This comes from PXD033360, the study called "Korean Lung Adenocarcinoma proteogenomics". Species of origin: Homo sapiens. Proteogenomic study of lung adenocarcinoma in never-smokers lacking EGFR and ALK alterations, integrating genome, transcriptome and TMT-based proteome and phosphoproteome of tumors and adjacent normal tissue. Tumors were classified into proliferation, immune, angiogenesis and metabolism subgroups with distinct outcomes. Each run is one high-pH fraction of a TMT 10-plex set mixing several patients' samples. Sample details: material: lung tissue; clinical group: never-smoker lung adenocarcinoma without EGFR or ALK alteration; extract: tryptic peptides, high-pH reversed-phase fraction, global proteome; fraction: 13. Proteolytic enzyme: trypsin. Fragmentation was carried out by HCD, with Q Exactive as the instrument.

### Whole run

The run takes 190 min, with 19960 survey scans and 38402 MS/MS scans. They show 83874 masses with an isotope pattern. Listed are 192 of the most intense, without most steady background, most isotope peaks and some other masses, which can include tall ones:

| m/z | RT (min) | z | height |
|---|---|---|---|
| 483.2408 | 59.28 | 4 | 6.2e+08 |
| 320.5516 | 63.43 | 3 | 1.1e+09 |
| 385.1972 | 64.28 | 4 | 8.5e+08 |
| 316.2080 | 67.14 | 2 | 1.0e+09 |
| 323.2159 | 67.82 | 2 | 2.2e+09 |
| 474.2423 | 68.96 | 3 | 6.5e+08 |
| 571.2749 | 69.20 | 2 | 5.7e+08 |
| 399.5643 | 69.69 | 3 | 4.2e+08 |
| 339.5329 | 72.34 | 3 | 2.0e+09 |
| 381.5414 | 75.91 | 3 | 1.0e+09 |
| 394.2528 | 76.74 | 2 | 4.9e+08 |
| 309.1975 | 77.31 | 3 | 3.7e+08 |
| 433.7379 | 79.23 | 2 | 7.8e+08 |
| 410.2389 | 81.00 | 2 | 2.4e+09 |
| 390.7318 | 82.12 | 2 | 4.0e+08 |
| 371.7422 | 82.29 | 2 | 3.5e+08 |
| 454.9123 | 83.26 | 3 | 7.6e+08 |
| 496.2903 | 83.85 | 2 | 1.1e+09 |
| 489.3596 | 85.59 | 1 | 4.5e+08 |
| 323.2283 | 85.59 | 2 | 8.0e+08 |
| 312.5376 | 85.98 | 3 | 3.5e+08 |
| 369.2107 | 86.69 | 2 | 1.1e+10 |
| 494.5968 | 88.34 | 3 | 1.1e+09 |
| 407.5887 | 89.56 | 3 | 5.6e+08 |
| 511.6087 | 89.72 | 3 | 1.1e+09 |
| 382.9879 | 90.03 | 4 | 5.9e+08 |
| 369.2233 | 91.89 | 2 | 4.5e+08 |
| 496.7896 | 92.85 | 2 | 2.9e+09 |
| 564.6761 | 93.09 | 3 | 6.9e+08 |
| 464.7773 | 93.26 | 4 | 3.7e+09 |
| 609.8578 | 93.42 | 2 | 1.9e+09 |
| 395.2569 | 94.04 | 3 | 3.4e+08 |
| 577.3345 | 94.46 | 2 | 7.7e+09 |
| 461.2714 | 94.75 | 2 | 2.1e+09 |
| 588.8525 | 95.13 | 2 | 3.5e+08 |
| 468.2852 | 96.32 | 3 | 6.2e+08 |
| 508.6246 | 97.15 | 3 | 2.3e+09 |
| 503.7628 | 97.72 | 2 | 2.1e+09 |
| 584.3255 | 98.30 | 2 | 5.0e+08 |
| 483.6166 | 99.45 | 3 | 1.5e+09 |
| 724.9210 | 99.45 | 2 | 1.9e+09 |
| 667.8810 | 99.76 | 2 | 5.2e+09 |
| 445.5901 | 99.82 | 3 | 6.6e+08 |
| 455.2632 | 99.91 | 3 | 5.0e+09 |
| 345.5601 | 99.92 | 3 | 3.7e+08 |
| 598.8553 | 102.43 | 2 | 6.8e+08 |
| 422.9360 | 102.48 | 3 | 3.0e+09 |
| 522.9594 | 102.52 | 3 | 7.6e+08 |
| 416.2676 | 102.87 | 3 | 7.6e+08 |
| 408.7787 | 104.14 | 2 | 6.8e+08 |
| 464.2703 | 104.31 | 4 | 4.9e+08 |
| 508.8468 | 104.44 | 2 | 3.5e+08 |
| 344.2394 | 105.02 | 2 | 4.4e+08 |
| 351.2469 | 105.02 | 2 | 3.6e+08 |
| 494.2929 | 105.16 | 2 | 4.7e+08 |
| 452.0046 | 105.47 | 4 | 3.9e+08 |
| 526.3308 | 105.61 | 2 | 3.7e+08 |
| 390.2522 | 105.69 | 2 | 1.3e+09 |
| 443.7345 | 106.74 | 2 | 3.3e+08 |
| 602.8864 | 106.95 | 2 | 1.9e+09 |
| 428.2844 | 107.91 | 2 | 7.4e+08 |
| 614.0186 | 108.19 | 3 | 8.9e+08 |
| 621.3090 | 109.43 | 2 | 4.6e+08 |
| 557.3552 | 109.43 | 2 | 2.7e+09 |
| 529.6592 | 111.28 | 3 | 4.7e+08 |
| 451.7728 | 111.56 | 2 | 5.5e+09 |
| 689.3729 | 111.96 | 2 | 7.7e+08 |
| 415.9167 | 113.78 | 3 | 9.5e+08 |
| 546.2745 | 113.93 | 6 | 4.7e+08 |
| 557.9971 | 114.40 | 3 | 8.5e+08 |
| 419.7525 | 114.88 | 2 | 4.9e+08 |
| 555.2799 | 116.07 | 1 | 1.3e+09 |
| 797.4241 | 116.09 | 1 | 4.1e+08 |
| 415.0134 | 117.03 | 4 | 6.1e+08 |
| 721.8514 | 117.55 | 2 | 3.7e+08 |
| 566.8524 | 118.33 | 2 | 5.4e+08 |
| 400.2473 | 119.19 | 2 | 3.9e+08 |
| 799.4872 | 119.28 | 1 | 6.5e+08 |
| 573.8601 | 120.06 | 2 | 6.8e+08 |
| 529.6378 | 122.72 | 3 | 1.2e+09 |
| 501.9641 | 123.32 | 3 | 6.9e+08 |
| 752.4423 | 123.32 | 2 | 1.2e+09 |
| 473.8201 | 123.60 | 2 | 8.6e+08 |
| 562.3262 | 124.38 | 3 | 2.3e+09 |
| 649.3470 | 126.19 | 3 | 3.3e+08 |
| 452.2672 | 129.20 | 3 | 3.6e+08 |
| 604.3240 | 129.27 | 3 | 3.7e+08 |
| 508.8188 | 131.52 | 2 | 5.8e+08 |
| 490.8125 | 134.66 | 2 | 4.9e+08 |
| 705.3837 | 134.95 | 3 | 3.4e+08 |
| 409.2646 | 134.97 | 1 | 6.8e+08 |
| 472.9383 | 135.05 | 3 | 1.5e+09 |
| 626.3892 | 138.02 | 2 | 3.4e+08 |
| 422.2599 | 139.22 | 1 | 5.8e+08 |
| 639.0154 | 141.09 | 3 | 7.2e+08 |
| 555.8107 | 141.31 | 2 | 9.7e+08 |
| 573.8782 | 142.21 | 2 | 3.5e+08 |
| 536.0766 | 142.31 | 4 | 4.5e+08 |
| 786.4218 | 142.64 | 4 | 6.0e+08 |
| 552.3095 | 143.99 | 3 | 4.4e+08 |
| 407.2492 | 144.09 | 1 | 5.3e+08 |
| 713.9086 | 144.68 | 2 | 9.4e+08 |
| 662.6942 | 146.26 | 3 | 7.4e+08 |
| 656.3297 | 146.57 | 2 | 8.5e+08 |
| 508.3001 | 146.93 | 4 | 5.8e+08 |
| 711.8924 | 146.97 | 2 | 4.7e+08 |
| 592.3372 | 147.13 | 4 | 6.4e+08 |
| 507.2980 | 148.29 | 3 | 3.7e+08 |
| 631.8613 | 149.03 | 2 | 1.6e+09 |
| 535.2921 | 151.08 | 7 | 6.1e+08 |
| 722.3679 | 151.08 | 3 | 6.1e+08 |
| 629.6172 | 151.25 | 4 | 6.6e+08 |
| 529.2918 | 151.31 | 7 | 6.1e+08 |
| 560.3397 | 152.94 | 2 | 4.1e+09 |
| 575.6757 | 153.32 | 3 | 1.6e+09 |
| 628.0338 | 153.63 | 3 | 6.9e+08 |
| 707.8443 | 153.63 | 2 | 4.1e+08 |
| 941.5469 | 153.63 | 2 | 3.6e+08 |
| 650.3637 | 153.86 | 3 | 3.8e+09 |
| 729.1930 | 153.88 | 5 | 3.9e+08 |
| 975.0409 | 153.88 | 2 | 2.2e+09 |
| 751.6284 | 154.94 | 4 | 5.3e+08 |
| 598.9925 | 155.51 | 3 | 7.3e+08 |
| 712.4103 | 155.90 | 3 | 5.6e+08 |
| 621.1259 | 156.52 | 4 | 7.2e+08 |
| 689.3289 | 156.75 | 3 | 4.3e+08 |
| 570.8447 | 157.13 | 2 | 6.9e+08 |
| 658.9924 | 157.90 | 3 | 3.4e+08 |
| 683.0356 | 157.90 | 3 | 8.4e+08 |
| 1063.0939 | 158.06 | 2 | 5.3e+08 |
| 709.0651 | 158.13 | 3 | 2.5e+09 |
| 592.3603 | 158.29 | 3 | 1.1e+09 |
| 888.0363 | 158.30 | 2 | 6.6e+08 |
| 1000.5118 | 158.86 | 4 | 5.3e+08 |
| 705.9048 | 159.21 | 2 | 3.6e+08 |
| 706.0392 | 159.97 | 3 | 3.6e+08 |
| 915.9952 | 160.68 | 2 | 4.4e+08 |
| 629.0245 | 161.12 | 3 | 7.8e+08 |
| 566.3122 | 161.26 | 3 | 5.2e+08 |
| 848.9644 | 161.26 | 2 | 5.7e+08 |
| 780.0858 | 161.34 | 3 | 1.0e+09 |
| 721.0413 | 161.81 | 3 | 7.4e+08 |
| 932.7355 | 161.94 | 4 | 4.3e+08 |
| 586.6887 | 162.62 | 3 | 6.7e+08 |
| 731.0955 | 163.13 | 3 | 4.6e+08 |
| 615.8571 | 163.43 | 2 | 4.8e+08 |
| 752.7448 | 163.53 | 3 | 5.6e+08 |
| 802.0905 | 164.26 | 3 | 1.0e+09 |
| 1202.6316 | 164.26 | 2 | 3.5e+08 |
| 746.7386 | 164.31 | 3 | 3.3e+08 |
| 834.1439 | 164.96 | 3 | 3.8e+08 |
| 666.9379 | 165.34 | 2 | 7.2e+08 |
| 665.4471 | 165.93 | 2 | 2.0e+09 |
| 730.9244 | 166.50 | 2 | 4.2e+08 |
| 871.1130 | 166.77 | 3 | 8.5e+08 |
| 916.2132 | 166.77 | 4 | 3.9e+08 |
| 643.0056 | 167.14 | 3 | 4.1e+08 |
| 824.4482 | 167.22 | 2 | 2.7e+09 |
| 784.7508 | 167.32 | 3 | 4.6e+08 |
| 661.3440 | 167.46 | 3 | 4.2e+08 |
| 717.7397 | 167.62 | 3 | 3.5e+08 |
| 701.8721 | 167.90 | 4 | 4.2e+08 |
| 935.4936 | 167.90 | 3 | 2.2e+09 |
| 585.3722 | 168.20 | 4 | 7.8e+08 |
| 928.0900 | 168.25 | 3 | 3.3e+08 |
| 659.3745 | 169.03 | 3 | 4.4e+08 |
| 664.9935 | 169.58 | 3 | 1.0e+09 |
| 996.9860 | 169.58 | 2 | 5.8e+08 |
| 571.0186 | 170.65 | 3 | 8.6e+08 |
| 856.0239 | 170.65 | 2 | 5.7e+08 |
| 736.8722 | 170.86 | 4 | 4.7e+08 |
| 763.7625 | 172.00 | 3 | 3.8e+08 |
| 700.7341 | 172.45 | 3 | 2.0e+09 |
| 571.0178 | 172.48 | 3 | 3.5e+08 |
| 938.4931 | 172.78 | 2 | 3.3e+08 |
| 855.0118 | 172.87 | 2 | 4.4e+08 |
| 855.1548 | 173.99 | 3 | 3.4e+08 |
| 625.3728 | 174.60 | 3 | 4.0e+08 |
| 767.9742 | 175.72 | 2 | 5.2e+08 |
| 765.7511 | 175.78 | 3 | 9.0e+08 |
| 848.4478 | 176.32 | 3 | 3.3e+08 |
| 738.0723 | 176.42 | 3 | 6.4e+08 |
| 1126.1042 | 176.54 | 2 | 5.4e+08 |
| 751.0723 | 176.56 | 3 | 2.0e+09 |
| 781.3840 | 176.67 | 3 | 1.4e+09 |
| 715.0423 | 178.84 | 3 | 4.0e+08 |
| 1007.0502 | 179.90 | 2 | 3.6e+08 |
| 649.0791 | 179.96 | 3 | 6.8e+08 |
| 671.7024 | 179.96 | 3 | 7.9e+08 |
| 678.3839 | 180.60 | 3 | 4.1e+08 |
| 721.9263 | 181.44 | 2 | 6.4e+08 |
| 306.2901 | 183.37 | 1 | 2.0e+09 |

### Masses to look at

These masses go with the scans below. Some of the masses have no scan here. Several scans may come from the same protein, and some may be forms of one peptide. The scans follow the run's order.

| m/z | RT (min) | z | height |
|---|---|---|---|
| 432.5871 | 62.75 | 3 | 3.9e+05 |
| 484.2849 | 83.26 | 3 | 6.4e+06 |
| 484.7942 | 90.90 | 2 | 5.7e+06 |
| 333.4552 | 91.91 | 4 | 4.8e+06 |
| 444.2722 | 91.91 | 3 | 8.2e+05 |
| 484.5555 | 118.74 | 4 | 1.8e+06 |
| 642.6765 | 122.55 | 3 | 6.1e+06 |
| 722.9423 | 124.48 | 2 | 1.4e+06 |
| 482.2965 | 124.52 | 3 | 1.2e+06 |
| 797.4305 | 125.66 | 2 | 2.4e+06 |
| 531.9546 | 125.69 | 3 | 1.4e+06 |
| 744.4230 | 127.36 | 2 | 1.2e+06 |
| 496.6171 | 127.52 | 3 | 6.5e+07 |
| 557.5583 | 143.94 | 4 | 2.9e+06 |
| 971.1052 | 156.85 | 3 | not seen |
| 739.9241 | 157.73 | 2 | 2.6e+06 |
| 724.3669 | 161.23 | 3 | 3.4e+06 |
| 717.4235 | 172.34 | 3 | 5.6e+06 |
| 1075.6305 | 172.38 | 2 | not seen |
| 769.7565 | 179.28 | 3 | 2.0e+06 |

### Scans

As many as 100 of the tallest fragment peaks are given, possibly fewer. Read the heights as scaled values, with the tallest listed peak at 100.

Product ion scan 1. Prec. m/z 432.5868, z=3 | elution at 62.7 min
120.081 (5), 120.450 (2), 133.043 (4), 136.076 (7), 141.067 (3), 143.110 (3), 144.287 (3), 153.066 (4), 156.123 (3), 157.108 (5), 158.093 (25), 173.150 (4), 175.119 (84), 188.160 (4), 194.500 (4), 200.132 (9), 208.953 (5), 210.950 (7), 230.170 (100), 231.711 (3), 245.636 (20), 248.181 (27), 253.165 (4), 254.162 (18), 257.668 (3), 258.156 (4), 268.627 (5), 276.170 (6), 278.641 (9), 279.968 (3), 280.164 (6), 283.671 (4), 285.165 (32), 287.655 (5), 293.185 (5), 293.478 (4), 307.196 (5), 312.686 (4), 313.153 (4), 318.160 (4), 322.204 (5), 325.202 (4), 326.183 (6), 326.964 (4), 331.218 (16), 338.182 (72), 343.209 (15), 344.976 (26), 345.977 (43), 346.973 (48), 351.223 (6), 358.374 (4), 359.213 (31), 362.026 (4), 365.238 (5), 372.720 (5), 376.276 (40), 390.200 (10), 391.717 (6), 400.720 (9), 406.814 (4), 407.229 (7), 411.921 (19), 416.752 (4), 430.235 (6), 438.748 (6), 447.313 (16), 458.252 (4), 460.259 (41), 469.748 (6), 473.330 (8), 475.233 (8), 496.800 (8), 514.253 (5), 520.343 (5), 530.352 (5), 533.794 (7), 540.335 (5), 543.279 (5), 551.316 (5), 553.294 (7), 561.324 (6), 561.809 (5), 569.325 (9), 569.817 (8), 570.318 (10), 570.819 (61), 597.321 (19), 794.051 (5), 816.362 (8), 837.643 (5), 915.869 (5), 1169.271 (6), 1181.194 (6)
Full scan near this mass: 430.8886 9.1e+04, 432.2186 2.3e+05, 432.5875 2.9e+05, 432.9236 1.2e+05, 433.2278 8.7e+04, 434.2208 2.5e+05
What each peak is: nothing assigned
ID: unidentified

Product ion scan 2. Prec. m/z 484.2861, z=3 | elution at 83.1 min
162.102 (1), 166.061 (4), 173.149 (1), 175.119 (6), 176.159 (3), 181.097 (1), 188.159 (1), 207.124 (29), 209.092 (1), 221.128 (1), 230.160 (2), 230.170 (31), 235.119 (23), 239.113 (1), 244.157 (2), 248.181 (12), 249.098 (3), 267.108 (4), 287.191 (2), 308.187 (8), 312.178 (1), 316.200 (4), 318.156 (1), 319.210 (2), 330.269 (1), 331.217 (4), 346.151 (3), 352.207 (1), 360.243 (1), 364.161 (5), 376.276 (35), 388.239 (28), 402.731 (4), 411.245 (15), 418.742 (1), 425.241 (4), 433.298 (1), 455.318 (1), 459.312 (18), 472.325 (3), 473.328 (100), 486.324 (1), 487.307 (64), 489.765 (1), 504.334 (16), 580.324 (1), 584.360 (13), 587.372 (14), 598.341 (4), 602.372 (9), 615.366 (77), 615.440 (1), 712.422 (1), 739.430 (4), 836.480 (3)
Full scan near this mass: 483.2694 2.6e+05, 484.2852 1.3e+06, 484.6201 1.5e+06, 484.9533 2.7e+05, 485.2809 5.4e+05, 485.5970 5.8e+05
What each peak is: y1 +K[+229.1629] = 376.276; y2 +P = 473.328; y3 +E = 602.372; y4 +H = 739.430; y5 +P = 836.480; y5^2 = 418.742; b1 +[+229.1629]-T = 331.217; b2 +G = 388.239; b3 +V = 487.307; b4 +Q = 615.366; b5 +P = 712.422; b6^2 +H = 425.241; b7^2 +E = 489.765; y2-H2O = 455.318; y3-H2O = 584.360; b4-NH3 = 598.341; a2 = 360.243; a3 = 459.312; a4 = 587.372; internal-PH-CO = 207.124; internal-PH = 235.119; internal-HE-CO = 239.113; internal-HE-H2O = 249.098; internal-HE = 267.108; internal-PHE-H2O = 346.151; internal-PHE = 364.161; whole tag = 230.170
ID: [+229.1629]-TGVQPHEPK[+229.1629] (prob. 99%)
From: Tectonin beta-propeller repeat-containing protein 1 (TECPR1, Q7Z6L1)

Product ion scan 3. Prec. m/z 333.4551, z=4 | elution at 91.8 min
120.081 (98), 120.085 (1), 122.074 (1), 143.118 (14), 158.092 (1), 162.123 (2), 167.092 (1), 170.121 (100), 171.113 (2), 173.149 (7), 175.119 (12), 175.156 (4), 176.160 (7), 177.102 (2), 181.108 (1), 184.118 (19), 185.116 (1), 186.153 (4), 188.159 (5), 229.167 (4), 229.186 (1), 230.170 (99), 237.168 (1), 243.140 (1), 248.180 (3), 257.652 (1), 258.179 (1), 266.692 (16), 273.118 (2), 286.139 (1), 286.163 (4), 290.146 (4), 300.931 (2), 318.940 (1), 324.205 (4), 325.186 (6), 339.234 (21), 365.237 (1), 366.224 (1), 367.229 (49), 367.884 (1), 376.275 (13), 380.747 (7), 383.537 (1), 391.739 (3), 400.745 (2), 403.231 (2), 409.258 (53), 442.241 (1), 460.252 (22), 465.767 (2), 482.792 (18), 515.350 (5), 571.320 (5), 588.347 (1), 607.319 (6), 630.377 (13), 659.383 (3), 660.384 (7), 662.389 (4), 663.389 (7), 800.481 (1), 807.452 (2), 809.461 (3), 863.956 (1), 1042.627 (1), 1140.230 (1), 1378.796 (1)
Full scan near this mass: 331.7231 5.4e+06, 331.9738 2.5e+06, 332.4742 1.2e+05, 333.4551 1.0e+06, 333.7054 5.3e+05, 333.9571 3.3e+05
What each peak is: y1 +K[+229.1629] = 376.275; y2^2 +R = 266.692; y3^2 +D = 324.205; y4^2 +I = 380.747; y5^2 +G = 409.258; y6^2 +F = 482.792; b1 +[+229.1629]-H = 367.229; b1^2 = 184.118; b2^2 +F = 257.652; b3 +G = 571.320; b3^2 = 286.163; y2-NH3 = 515.350; y2-NH3^2 = 258.179; y3-NH3 = 630.377; y5-NH3 = 800.481; y5-NH3^2 = 400.745; a1 = 339.234; internal-GI-CO = 143.118; internal-GI = 171.113; internal-GID = 286.139; internal-GIDR = 442.241; F immonium = 120.081; whole tag = 230.170
ID: [+229.1629]-HFGIDRK[+229.1629] (prob. 99%)
From: Dedicator of cytokinesis protein 11 (DOCK11, Q5JSL3)

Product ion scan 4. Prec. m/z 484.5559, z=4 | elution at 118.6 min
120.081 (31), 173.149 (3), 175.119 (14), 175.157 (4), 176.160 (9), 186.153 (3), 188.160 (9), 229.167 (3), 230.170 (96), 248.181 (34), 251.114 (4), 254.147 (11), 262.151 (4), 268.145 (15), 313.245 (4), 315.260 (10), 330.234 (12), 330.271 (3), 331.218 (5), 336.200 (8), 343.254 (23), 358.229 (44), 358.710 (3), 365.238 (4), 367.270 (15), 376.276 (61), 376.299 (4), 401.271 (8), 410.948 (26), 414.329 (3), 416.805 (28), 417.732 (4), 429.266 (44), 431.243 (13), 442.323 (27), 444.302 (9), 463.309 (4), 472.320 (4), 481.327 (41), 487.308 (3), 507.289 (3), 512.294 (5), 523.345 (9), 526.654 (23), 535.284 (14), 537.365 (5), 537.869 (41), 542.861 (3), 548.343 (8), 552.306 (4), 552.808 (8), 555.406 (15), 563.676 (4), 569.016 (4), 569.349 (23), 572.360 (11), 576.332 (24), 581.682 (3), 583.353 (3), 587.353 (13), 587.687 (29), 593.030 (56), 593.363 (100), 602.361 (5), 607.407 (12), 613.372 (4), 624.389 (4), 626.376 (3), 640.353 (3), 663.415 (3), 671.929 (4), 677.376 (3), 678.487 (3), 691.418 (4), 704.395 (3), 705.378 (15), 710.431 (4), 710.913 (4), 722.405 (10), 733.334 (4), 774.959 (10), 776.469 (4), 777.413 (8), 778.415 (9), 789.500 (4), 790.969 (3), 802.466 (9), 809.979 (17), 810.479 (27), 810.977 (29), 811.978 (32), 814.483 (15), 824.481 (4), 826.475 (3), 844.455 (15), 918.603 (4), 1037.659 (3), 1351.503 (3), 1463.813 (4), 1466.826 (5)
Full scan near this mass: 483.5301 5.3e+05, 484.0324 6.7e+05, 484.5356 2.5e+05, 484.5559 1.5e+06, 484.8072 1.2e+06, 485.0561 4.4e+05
What each peak is: y1 +K[+229.1629] = 376.276; y2^2 +K[+229.1629] = 367.270; y3^2 +V = 416.805; y4^2 +E = 481.327; y5^2 +L = 537.869; y6^3 +R = 410.948; y9^2 +AFE = 789.500; b1 +[+229.1629]-Q = 358.229; b2 +A = 429.266; b3 +F = 576.332; b4 +E = 705.378; b5^2 +R = 431.243; b7^2 +LE = 552.306; y4-H2O^2 = 472.320; y6-NH3^2 = 607.407; y7-NH3^2 = 671.929; b5-NH3 = 844.455; a1 = 330.234; a2 = 401.271; a3 = 548.343; F immonium = 120.081; whole tag = 230.170
ID: [+229.1629]-QAFERLEVK[+229.1629]K[+229.1629] (prob. 99%)
From: Threonine--tRNA ligase 1, cytoplasmic (TARS1, P26639)
Likely interfering peptide: [+229.1629]-LVLTQEQLHQLHSR [z=4] - y1 = 175.119; y2 = 262.151; b2 = 442.323; y4 = 512.294; b3 = 555.406; y5 = 640.353; y6 = 777.413

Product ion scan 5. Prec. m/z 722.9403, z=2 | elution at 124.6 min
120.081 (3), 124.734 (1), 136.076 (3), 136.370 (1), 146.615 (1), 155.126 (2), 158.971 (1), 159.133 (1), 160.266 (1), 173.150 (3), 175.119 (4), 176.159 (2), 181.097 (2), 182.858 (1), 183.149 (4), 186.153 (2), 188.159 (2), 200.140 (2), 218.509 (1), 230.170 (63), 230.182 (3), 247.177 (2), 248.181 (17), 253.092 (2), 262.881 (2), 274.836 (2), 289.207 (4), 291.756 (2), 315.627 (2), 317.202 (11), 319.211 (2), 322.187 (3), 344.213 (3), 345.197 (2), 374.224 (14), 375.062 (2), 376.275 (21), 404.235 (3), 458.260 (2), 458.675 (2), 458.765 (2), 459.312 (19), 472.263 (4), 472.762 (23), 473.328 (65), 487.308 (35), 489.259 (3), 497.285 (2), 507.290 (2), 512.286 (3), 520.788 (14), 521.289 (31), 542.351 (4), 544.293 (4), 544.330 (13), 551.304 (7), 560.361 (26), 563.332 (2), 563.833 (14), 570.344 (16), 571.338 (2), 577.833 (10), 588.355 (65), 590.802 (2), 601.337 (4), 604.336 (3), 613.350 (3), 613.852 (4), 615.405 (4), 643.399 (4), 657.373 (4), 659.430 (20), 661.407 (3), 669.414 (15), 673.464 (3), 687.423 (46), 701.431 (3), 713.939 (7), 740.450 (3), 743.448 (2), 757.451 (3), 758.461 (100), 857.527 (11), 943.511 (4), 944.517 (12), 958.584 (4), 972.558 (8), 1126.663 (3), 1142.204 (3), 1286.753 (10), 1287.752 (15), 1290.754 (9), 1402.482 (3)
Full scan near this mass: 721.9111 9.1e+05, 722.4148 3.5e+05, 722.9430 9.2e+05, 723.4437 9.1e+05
What each peak is: y1 +K[+229.1629] = 376.275; y2 +P = 473.328; y3 +S = 560.361; y4 +T = 661.407; y5 +P = 758.461; y6 +V = 857.527; y7 +T = 958.584; b1 +[+229.1629]-S = 317.202; b2 +G = 374.224; b3 +L = 487.308; b4 +T = 588.355; b5 +V = 687.423; b8 +PTS = 972.558; y3-H2O = 542.351; y4-H2O = 643.399; y5-H2O = 740.450; b4-H2O = 570.344; b5-H2O = 669.414; a1 = 289.207; a3 = 459.312; a5 = 659.430; precursor-H2O^2 = 713.939; whole tag = 230.170
ID: [+229.1629]-SGLTVPTSPK[+229.1629] (prob. 99%)
From: Programmed cell death protein 4 (PDCD4, Q53EL6)

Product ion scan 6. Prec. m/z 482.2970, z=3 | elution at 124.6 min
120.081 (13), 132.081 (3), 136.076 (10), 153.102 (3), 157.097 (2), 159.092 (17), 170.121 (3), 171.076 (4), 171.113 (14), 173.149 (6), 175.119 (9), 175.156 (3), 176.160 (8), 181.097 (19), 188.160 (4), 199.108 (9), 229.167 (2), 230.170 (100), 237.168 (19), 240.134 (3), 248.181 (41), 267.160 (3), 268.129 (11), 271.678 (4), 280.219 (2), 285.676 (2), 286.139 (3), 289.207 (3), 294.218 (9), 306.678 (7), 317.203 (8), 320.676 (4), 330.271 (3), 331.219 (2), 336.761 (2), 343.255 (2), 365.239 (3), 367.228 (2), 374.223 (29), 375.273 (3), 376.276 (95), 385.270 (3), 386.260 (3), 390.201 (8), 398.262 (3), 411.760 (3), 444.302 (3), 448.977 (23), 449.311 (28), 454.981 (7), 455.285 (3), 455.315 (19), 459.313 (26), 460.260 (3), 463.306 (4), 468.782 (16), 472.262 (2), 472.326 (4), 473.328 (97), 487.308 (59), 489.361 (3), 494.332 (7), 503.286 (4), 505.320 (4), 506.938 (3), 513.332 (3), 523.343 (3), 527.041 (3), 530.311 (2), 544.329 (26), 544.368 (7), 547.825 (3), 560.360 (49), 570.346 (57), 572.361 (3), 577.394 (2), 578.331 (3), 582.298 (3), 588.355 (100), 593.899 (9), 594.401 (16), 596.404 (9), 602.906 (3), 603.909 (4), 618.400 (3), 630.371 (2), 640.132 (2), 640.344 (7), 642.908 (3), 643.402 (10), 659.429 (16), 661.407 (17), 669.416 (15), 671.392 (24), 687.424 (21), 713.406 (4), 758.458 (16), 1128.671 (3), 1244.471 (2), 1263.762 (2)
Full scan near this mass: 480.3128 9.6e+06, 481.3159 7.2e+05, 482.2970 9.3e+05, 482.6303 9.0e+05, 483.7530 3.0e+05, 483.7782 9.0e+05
The same neutral mass as scan 5, in a different charge state and at about the same time. The peaks in common include scan 5's b3, b4, b5, y1, y2, y3, y4 and y5.
What each peak is: y1 +K[+229.1629] = 376.276; y2 +P = 473.328; y2^2 = 237.168; y3 +S = 560.360; y4 +T = 661.407; y5 +P = 758.458; b1 +[+229.1629]-S = 317.203; b2 +G = 374.223; b3 +L = 487.308; b4 +T = 588.355; b5 +V = 687.424; y2-H2O = 455.315; y3-H2O^2 = 271.678; y4-H2O = 643.402; b4-H2O = 570.346; b5-H2O = 669.416; a1 = 289.207; a3 = 459.313; a5 = 659.429; internal-GL = 171.113; internal-PT-H2O = 181.097; internal-PT = 199.108; internal-PTS-H2O = 268.129; internal-PTS = 286.139; whole tag = 230.170
ID: [+229.1629]-SGLTVPTSPK[+229.1629] (prob. 99%)
From: Programmed cell death protein 4 (PDCD4, Q53EL6)

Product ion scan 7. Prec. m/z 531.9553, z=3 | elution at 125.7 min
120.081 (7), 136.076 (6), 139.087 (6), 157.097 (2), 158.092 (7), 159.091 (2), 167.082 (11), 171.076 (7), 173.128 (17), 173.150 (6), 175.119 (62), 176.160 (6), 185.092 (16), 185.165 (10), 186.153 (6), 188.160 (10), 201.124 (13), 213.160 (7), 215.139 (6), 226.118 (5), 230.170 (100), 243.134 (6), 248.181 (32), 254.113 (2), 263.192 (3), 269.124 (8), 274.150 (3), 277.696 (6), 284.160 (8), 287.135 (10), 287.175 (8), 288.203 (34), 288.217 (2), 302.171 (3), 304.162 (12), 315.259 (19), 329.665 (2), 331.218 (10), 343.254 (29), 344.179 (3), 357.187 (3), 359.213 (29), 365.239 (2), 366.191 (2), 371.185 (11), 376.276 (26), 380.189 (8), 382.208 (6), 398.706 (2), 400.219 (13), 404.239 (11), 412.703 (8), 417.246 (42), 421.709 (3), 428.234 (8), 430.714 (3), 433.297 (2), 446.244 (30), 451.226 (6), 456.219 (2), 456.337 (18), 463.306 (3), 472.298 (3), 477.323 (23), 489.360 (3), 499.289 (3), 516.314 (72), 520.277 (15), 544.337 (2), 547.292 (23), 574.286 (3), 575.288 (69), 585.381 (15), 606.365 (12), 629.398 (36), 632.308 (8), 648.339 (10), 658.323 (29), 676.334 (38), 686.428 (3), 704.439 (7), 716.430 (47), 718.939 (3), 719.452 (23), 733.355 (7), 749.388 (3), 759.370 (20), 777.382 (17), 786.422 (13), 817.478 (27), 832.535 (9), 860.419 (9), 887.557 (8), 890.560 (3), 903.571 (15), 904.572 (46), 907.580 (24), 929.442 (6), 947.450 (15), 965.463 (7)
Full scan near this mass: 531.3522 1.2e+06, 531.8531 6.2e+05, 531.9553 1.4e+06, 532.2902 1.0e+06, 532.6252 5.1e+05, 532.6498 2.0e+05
What each peak is: y1 +R = 175.119; y2 +E = 304.162; y3 +L = 417.246; y4 +V = 516.314; y5 +L = 629.398; y6 +S = 716.430; y7 +T = 817.478; b1 +[+229.1629]-E = 359.213; b2 +S = 446.244; b3 +E = 575.288; b4 +T = 676.334; b5 +T = 777.382; b7 +TS = 965.463; y1-NH3 = 158.092; y2-NH3 = 287.135; y3-NH3 = 400.219; y4-NH3 = 499.289; b2-H2O = 428.234; b4-H2O = 658.323; b5-H2O = 759.370; b6-H2O = 860.419; b7-H2O = 947.450; a1 = 331.218; a3 = 547.292; a4 = 648.339; a5 = 749.388; internal-SL-CO = 173.128; internal-LV-CO = 185.165; internal-SL = 201.124; internal-LV = 213.160; internal-LE-CO = 215.139; internal-LE = 243.134; internal-TSL-H2O = 284.160; internal-TSL = 302.171; whole tag = 230.170
ID: [+229.1629]-ESETTTSLVLER (prob. 99%)
From: Single-stranded DNA-binding protein, mitochondrial (SSBP1, Q04837)

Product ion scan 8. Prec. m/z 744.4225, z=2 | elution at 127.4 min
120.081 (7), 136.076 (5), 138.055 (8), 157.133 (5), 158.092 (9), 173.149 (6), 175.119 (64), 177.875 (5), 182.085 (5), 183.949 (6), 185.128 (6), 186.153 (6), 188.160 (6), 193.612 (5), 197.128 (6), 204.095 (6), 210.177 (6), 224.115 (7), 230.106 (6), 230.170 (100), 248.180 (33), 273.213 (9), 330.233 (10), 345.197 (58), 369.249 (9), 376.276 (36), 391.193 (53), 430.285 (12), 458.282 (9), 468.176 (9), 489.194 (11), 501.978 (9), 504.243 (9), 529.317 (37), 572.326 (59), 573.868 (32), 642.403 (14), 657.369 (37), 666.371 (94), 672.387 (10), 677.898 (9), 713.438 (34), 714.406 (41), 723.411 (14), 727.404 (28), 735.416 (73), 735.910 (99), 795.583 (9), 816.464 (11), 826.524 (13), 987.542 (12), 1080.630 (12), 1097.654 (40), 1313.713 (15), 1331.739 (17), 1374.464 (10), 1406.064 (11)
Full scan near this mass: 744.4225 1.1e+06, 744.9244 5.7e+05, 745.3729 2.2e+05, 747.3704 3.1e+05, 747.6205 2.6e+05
What each peak is: y1 +R = 175.119; y3 +SE = 391.193; y10^2 = 572.326; b1 +[+229.1629]-D = 345.197; b2 +L = 458.282; b3 +A = 529.317; b4 +L = 642.403; b5 +A = 713.438; b6 +I = 826.524; b8 +RD = 1097.654; b10 +SE = 1313.713; b10^2 = 657.369; y1-NH3 = 158.092; y4-NH3 = 489.194; b8-NH3 = 1080.630; a2 = 430.285; precursor-H2O^2 = 735.416; precursor-NH3^2 = 735.910; internal-LA-CO = 157.133; internal-LA = 185.128; internal-LALA = 369.249; whole tag = 230.170
ID: [+229.1629]-DLALAIRDSER (prob. 99%)
From: Macrophage-capping protein (CAPG, P40121)

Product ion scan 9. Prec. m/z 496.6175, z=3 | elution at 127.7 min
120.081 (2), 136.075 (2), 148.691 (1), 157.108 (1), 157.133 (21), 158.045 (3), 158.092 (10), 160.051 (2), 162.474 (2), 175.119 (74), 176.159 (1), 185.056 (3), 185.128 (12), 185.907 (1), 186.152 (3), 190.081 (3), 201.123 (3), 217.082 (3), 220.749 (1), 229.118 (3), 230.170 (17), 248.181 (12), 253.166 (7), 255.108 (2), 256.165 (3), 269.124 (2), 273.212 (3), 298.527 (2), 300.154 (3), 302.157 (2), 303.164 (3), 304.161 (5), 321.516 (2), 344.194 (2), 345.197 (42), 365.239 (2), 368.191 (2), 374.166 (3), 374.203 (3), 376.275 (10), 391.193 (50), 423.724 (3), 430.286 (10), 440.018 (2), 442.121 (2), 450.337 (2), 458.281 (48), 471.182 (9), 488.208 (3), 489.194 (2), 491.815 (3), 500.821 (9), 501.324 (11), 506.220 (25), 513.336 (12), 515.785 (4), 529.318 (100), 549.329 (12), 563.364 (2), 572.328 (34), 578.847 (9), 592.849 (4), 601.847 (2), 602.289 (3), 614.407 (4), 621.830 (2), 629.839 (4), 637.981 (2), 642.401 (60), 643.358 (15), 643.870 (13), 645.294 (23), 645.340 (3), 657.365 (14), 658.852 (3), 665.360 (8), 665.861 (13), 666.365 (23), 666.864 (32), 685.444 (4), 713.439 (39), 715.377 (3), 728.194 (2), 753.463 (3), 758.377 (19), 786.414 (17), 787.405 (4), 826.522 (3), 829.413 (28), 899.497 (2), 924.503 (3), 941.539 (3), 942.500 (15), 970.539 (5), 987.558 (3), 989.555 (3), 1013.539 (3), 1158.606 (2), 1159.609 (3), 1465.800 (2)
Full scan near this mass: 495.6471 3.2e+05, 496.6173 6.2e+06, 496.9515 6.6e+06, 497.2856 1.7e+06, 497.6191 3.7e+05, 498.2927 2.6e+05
The same neutral mass as scan 8, in a different charge state and at about the same time. Shared peaks include scan 8's b3, b4, b5, b6, b10^2, y1, y3 and y10^2.
What each peak is: y1 +R = 175.119; y2 +E = 304.161; y3 +S = 391.193; y4 +D = 506.220; y7^2 +AIR = 423.724; y9^2 +AL = 515.785; y9^3 = 344.194; y10^2 +L = 572.328; b1 +[+229.1629]-D = 345.197; b2 +L = 458.281; b3 +A = 529.318; b4 +L = 642.401; b5 +A = 713.439; b6 +I = 826.522; b7^2 +R = 491.815; b8^2 +D = 549.329; b9^2 +S = 592.849; b10^2 +E = 657.365; y1-H2O = 157.108; y1-NH3 = 158.092; y3-NH3 = 374.166; y4-H2O = 488.208; y4-NH3 = 489.194; y5-NH3 = 645.294; y6-NH3 = 758.377; y7-NH3 = 829.413; y8-NH3 = 942.500; y9-NH3 = 1013.539; a2 = 430.286; a3 = 501.324; a4 = 614.407; a5 = 685.444; internal-LA-CO = 157.133; internal-LA = 185.128; internal-SE = 217.082; internal-ALA = 256.165; whole tag = 230.170
ID: [+229.1629]-DLALAIRDSER (prob. 99%)
From: Macrophage-capping protein (CAPG, P40121)

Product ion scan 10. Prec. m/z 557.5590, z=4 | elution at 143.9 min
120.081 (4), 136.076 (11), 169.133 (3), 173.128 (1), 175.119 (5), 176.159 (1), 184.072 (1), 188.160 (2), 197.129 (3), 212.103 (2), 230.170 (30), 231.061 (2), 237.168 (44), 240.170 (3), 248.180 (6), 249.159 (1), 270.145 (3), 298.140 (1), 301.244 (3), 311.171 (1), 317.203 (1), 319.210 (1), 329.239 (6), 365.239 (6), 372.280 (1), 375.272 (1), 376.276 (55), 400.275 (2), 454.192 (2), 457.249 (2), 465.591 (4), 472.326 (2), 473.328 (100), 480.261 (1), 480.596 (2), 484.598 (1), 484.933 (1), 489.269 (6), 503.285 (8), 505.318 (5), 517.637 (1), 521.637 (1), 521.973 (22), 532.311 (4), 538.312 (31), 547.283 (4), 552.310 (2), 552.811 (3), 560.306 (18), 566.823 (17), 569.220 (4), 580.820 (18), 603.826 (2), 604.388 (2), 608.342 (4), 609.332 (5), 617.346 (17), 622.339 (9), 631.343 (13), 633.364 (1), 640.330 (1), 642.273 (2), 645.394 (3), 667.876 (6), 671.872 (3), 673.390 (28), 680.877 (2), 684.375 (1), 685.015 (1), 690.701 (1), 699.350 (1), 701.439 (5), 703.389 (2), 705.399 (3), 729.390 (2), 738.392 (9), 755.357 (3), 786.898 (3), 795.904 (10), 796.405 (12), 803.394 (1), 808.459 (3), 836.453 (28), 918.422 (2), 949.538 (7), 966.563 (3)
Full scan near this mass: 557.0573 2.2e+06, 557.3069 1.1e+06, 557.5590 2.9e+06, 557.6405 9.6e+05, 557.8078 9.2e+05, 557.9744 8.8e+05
What each peak is: y1 +K[+229.1629] = 376.276; y2 +P = 473.328; y2^2 = 237.168; b1 +[+229.1629]-V = 329.239; b2 +C[+57.0215] = 489.269; b3 +A = 560.306; b4 +L = 673.390; b5 +Y = 836.453; b6 +I = 949.538; a1 = 301.244; a3 = 532.311; a4 = 645.394; a5 = 808.459; internal-VP-CO = 169.133; internal-VP = 197.129; internal-DD = 231.061; Y immonium = 136.076; whole tag = 230.170
ID: [+229.1629]-VC[+57.0215]ALYIM[+15.9949]AGTVDDVPK[+229.1629] with an M+1 precursor (prob. 90%)
From: Malectin (MLEC, Q14165)

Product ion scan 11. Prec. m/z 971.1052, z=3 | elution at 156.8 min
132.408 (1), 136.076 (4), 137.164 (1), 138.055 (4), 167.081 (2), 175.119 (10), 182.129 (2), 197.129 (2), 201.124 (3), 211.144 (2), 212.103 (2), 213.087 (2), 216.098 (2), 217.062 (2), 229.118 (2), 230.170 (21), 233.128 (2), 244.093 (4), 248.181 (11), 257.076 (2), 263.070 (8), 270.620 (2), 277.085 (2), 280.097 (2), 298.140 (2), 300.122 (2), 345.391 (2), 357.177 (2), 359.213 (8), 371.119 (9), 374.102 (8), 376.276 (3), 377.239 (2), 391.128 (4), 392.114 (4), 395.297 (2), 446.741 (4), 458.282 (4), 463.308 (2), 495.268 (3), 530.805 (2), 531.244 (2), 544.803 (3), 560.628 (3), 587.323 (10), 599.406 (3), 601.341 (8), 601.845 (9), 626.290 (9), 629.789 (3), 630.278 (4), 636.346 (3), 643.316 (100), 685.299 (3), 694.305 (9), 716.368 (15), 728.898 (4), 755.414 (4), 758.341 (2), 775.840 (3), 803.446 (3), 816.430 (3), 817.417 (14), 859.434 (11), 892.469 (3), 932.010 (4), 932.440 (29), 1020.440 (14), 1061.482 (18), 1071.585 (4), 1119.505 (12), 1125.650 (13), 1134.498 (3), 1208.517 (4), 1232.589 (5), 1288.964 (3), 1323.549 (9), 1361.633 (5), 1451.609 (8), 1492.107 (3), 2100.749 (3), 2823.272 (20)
What each peak is: y1 +R = 175.119; y5 = 643.316; y6 +D = 758.341; y8 +DF = 1020.440; y9 +V = 1119.505; y10 +L = 1232.589; y11 +E = 1361.633; b1 +[+229.1629]-E = 359.213; b2 +V = 458.282; b3 +E = 587.323; b4 +E = 716.368; b5 +T = 817.417; b6 +D = 932.440; b7 +E = 1061.482; b8 +M[+15.9949] = 1208.517; b9 +D = 1323.549; b10 +Q = 1451.609; y5-NH3 = 626.290; internal-VE-CO = 201.124; internal-PN = 212.103; internal-DP = 213.087; internal-DQ-CO = 216.098; internal-VE = 229.118; internal-DQ = 244.093; internal-M[+15.9949]D = 263.070; internal-EM[+15.9949] = 277.085; internal-QVE = 357.177; internal-DEM[+15.9949]-H2O = 374.102; internal-M[+15.9949]DQ = 391.128; internal-DEM[+15.9949] = 392.114; whole tag = 230.170
ID: [+229.1629]-EVEETDEM[+15.9949]DQVELVDFDPNQER (prob. 99%)
From: DnaJ homolog subfamily A member 1 (DNAJA1, P31689)

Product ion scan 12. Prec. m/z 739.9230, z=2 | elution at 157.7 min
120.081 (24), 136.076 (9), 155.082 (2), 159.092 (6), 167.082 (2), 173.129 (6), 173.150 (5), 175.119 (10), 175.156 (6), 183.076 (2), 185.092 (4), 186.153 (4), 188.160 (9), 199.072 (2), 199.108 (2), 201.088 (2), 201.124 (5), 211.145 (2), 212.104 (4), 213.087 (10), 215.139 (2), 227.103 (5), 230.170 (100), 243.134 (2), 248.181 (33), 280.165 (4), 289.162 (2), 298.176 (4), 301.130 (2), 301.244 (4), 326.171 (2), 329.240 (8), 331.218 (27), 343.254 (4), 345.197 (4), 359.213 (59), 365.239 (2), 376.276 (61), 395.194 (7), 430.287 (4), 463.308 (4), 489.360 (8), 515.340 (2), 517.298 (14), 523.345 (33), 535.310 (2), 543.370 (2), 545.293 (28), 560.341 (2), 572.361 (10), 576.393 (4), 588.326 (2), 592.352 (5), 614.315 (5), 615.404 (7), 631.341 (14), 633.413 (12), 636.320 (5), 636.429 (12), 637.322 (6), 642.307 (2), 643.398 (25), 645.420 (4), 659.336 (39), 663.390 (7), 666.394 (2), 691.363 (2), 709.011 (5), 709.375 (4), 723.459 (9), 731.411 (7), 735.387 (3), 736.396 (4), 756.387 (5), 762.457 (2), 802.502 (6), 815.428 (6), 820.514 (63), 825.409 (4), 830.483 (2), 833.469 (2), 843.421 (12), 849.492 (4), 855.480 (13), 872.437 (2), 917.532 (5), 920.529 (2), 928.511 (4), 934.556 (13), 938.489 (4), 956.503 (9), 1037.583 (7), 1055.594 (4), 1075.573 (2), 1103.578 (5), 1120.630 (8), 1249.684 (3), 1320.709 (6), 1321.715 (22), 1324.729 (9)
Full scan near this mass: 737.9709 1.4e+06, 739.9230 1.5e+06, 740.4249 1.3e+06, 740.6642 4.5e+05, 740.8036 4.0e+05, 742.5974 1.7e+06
What each peak is: y1 +K[+229.1629] = 376.276; y2 +F = 523.345; y3 +L = 636.429; y4 +S = 723.459; y5 +P = 820.514; y6 +N = 934.556; y7 +W = 1120.630; b1 +[+229.1629]-E = 359.213; b2 +W = 545.293; b3 +N = 659.336; b4 +P = 756.387; b5 +S = 843.421; b6 +L = 956.503; b7 +F = 1103.578; y5-H2O = 802.502; y6-NH3 = 917.532; b3-NH3 = 642.307; b5-H2O = 825.409; b6-H2O = 938.489; a1 = 331.218; a2 = 517.298; a3 = 631.341; a5 = 815.428; a6 = 928.511; a7 = 1075.573; precursor-NH3^2 = 731.411; internal-PS-H2O = 167.082; internal-SL-CO = 173.129; internal-PS = 185.092; internal-SL = 201.124; internal-NP = 212.104; internal-PSL-H2O = 280.165; internal-PSL = 298.176; internal-WN = 301.130; F immonium = 120.081; W immonium = 159.092; whole tag = 230.170
ID: [+229.1629]-EWNPSLFK[+229.1629] (prob. 99%)
From: Multidrug resistance-associated protein 1 (ABCC1, P33527)

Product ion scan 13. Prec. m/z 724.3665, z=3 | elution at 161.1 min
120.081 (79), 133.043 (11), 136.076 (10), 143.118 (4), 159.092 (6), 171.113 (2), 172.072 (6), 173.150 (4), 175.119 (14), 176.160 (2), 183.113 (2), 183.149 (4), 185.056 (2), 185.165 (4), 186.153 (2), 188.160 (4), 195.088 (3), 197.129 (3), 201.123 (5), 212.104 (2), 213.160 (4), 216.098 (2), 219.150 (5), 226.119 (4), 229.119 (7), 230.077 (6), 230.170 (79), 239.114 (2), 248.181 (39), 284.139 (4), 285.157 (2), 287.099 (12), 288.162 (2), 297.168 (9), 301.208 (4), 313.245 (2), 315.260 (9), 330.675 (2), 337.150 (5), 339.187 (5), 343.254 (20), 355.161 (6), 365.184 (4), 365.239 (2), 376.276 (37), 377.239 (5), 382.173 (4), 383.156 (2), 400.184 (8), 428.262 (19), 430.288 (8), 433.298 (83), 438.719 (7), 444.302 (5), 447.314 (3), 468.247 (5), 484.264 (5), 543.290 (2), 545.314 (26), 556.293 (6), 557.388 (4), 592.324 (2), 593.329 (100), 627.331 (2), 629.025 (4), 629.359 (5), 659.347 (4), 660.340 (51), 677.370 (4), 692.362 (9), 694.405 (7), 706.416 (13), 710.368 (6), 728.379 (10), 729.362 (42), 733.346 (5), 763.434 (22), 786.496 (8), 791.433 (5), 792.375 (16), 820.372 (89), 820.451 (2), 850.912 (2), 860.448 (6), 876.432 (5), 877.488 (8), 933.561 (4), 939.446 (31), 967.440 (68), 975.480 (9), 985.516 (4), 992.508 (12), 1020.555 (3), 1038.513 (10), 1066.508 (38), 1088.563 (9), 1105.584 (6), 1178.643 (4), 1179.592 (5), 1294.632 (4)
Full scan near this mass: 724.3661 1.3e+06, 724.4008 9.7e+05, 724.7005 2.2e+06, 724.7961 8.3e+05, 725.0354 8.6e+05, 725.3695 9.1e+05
What each peak is: y1 +K[+229.1629] = 376.276; y2 +G = 433.298; y3 +C[+57.0215] = 593.329; y3^2 = 297.168; y4 +L = 706.416; y5 +G = 763.434; y7 +DN = 992.508; y8 +L = 1105.584; b1 +[+229.1629]-I = 343.254; b2 +S = 430.288; b3 +D = 545.314; b4 +D = 660.340; b5 +C[+57.0215] = 820.372; b6 +F = 967.440; b7 +V = 1066.508; b8 +L = 1179.592; y6-NH3 = 860.448; y7-NH3 = 975.480; y8-NH3 = 1088.563; a1 = 315.260; a5 = 792.375; a6 = 939.446; a7 = 1038.513; internal-GL-CO = 143.118; internal-GL = 171.113; internal-NG = 172.072; internal-VL-CO = 185.165; internal-LD-CO = 201.123; internal-VL = 213.160; internal-LD = 229.119; internal-DN = 230.077; internal-NGL = 285.157; internal-DNG = 287.099; internal-LDNG = 400.184; F immonium = 120.081; C(cam) immonium = 133.043; whole tag = 230.170
ID: [+229.1629]-ISDDC[+57.0215]FVLDNGLC[+57.0215]GK[+229.1629] (prob. 99%)
From: Macrophage-capping protein (CAPG, P40121)

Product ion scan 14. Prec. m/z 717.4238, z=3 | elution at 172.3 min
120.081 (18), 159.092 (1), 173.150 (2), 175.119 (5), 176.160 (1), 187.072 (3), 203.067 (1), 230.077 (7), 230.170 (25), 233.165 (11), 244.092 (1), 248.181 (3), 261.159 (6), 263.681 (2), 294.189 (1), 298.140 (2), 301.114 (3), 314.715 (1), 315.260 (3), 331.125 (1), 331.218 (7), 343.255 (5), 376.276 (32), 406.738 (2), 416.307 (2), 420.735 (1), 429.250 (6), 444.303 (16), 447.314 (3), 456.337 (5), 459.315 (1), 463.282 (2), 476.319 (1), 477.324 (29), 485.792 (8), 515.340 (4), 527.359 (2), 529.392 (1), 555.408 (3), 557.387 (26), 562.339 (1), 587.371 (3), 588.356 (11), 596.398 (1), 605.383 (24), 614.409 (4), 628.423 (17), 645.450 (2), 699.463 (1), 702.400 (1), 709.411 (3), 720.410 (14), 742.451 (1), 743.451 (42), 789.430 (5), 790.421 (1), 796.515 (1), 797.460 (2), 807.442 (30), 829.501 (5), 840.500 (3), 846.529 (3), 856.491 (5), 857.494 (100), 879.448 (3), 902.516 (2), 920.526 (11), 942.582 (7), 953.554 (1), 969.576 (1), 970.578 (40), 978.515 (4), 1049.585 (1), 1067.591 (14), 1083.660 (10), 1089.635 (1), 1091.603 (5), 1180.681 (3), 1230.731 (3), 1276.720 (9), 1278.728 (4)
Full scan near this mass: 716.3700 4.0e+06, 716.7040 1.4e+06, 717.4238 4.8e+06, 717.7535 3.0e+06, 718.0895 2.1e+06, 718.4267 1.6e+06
What each peak is: y1 +K[+229.1629] = 376.276; y2 +T = 477.324; y3 +Q = 605.383; y4 +D = 720.410; y5 +S = 807.442; y6 +L = 920.526; y7 +F = 1067.591; y8 +I = 1180.681; b1 +[+229.1629]-T = 331.218; b2 +I = 444.303; b3 +I = 557.387; b4 +A = 628.423; b5 +D = 743.451; b6 +N = 857.494; b7 +I = 970.578; b8 +I = 1083.660; b9 +F = 1230.731; y2-H2O = 459.315; y3-H2O = 587.371; y3-NH3 = 588.356; y3-H2O^2 = 294.189; y4-H2O = 702.400; y5-H2O = 789.430; y5-NH3 = 790.421; y6-H2O = 902.516; y7-H2O = 1049.585; b7-NH3 = 953.554; a2 = 416.307; a3 = 529.392; a6 = 829.501; a7 = 942.582; internal-AD = 187.072; internal-SD = 203.067; internal-DN = 230.077; internal-IF-CO = 233.165; internal-DQ = 244.092; internal-IF = 261.159; internal-ADN = 301.114; internal-SDQ = 331.125; F immonium = 120.081; whole tag = 230.170
ID: [+229.1629]-TIIADNIIFLSDQTK[+229.1629] (prob. 99%)
From: Single-stranded DNA-binding protein, mitochondrial (SSBP1, Q04837)

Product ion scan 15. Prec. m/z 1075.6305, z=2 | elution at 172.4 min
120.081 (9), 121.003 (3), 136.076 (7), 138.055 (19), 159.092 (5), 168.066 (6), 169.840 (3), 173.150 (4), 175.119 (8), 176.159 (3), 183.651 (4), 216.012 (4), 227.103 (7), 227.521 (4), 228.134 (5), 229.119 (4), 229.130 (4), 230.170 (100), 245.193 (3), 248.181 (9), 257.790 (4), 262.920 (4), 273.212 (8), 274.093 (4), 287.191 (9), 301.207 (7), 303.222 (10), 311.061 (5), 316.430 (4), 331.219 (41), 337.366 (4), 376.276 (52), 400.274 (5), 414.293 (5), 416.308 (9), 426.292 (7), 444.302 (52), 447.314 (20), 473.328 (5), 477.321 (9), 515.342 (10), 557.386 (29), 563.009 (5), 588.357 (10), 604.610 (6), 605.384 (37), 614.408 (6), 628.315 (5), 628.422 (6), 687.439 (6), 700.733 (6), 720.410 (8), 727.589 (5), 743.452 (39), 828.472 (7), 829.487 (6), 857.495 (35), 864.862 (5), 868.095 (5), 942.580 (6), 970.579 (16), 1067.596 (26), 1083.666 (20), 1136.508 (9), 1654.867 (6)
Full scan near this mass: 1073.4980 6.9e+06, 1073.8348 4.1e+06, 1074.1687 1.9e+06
Same neutral mass as scan 14, in a different charge state and at about the same time. Recurring here: scan 14's b6, b7, b8, y1, y2, y3, y4 and y7.
What each peak is: y1 +K[+229.1629] = 376.276; y2 +T = 477.321; y3 +Q = 605.384; y4 +D = 720.410; y7 +FLS = 1067.596; b1 +[+229.1629]-T = 331.219; b2 +I = 444.302; b3 +I = 557.386; b4 +A = 628.422; b5 +D = 743.452; b6 +N = 857.495; b7 +I = 970.579; b8 +I = 1083.666; y3-NH3 = 588.357; b2-H2O = 426.292; a1 = 303.222; a2 = 416.308; a7 = 942.580; internal-NI = 228.134; F immonium = 120.081; whole tag = 230.170
ID: [+229.1629]-TIIADNIIFLSDQTK[+229.1629] (prob. 99%)
From: Single-stranded DNA-binding protein, mitochondrial (SSBP1, Q04837)

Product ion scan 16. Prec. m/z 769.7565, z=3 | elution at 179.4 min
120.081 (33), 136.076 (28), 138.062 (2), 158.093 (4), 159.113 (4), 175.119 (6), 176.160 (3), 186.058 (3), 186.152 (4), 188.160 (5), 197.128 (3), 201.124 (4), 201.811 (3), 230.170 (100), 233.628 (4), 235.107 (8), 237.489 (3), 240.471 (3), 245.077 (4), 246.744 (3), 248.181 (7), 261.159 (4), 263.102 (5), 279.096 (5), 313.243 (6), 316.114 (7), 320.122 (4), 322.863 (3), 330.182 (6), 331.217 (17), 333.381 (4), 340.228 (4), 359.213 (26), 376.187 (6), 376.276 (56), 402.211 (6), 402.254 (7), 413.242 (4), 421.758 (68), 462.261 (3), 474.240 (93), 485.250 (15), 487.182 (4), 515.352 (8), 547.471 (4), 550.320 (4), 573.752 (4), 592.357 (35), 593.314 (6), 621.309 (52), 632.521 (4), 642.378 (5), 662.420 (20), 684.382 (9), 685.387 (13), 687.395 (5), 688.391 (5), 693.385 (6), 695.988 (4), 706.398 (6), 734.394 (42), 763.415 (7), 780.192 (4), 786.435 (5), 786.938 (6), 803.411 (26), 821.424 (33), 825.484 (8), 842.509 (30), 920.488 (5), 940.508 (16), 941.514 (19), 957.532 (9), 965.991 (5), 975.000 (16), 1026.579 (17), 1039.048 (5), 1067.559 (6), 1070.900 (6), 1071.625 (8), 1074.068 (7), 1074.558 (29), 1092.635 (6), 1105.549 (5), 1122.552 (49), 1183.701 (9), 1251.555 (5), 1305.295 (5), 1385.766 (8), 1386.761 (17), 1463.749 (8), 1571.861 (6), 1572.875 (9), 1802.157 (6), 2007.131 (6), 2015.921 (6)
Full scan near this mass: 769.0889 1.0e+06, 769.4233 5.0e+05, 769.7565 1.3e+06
What each peak is: y1 +K[+229.1629] = 376.276; y3^2 +FR = 340.228; y4 +Y = 842.509; y4^2 = 421.758; y5 +D = 957.532; y7 +II = 1183.701; y7^2 = 592.357; y9 +SD = 1385.766; y9^2 = 693.385; y11 +SV = 1571.861; y11^2 = 786.435; b1 +[+229.1629]-E = 359.213; b2 +D = 474.240; b3 +F = 621.309; b4 +L = 734.394; b5 +S = 821.424; b6 +V = 920.488; b8 +SD = 1122.552; b11 +IID = 1463.749; y2-NH3 = 515.352; y3-NH3 = 662.420; y4-NH3 = 825.484; y4-NH3^2 = 413.242; y5-NH3 = 940.508; y9-H2O^2 = 684.382; b5-H2O = 803.411; a1 = 331.217; a3 = 593.314; a4 = 706.398; precursor-NH3^3 = 763.415; internal-LS = 201.124; internal-DF-CO = 235.107; internal-FL = 261.159; internal-DF = 263.102; internal-DY = 279.096; internal-DFL = 376.187; F immonium = 120.081; Y immonium = 136.076; whole tag = 230.170; y11^2 M+1 = 786.938; y5-NH3 M+1 = 941.514; y9 M+1 = 1386.761; y11 M+1 = 1572.875
ID: [+229.1629]-EDFLSVSDIIDYFRK[+229.1629] with an M+2 precursor (prob. 99%)
From: Lymphocyte cytosolic protein 2 (LCP2, Q13094)

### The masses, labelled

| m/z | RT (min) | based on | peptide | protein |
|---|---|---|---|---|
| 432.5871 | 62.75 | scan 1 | unknown | - |
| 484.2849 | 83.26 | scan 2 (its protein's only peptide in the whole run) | [+229.1629]-TGVQPHEPK[+229.1629] | TECPR1 (rests on one peptide) |
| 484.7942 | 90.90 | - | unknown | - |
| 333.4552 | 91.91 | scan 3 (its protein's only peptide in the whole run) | [+229.1629]-HFGIDRK[+229.1629] | DOCK11 (rests on one peptide) |
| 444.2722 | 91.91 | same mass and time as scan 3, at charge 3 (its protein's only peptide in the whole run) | [+229.1629]-HFGIDRK[+229.1629] | DOCK11 (rests on one peptide) |
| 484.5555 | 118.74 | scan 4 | [+229.1629]-QAFERLEVK[+229.1629]K[+229.1629] | TARS1 |
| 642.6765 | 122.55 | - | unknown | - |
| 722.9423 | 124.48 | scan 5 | [+229.1629]-SGLTVPTSPK[+229.1629] | PDCD4 |
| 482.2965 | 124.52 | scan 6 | [+229.1629]-SGLTVPTSPK[+229.1629] | PDCD4 |
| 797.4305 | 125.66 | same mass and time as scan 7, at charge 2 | [+229.1629]-ESETTTSLVLER | SSBP1 |
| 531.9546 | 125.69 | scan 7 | [+229.1629]-ESETTTSLVLER | SSBP1 |
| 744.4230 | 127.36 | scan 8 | [+229.1629]-DLALAIRDSER | CAPG |
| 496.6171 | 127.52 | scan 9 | [+229.1629]-DLALAIRDSER | CAPG |
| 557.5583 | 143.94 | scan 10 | [+229.1629]-VC[+57.0215]ALYIM[+15.9949]AGTVDDVPK[+229.1629] with an M+1 precursor | MLEC |
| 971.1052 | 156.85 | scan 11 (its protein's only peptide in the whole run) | [+229.1629]-EVEETDEM[+15.9949]DQVELVDFDPNQER | DNAJA1 (rests on one peptide) |
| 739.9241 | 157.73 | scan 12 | [+229.1629]-EWNPSLFK[+229.1629] | ABCC1 |
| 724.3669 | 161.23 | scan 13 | [+229.1629]-ISDDC[+57.0215]FVLDNGLC[+57.0215]GK[+229.1629] | CAPG |
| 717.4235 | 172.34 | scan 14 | [+229.1629]-TIIADNIIFLSDQTK[+229.1629] | SSBP1 |
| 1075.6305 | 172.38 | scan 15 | [+229.1629]-TIIADNIIFLSDQTK[+229.1629] | SSBP1 |
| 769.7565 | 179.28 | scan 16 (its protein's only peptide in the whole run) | [+229.1629]-EDFLSVSDIIDYFRK[+229.1629] with an M+2 precursor | LCP2 (rests on one peptide) |

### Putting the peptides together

- Scans 7, 14 and 15: 2 peptides of Single-stranded DNA-binding protein, mitochondrial (SSBP1, Q04837). These scans cover residues 17-28 and 131-145 of its 148 residues.
- Scans 8, 9 and 13: 2 peptides of Macrophage-capping protein (CAPG, P40121). These scans cover residues 192-202 and 278-292 of its 348 residues.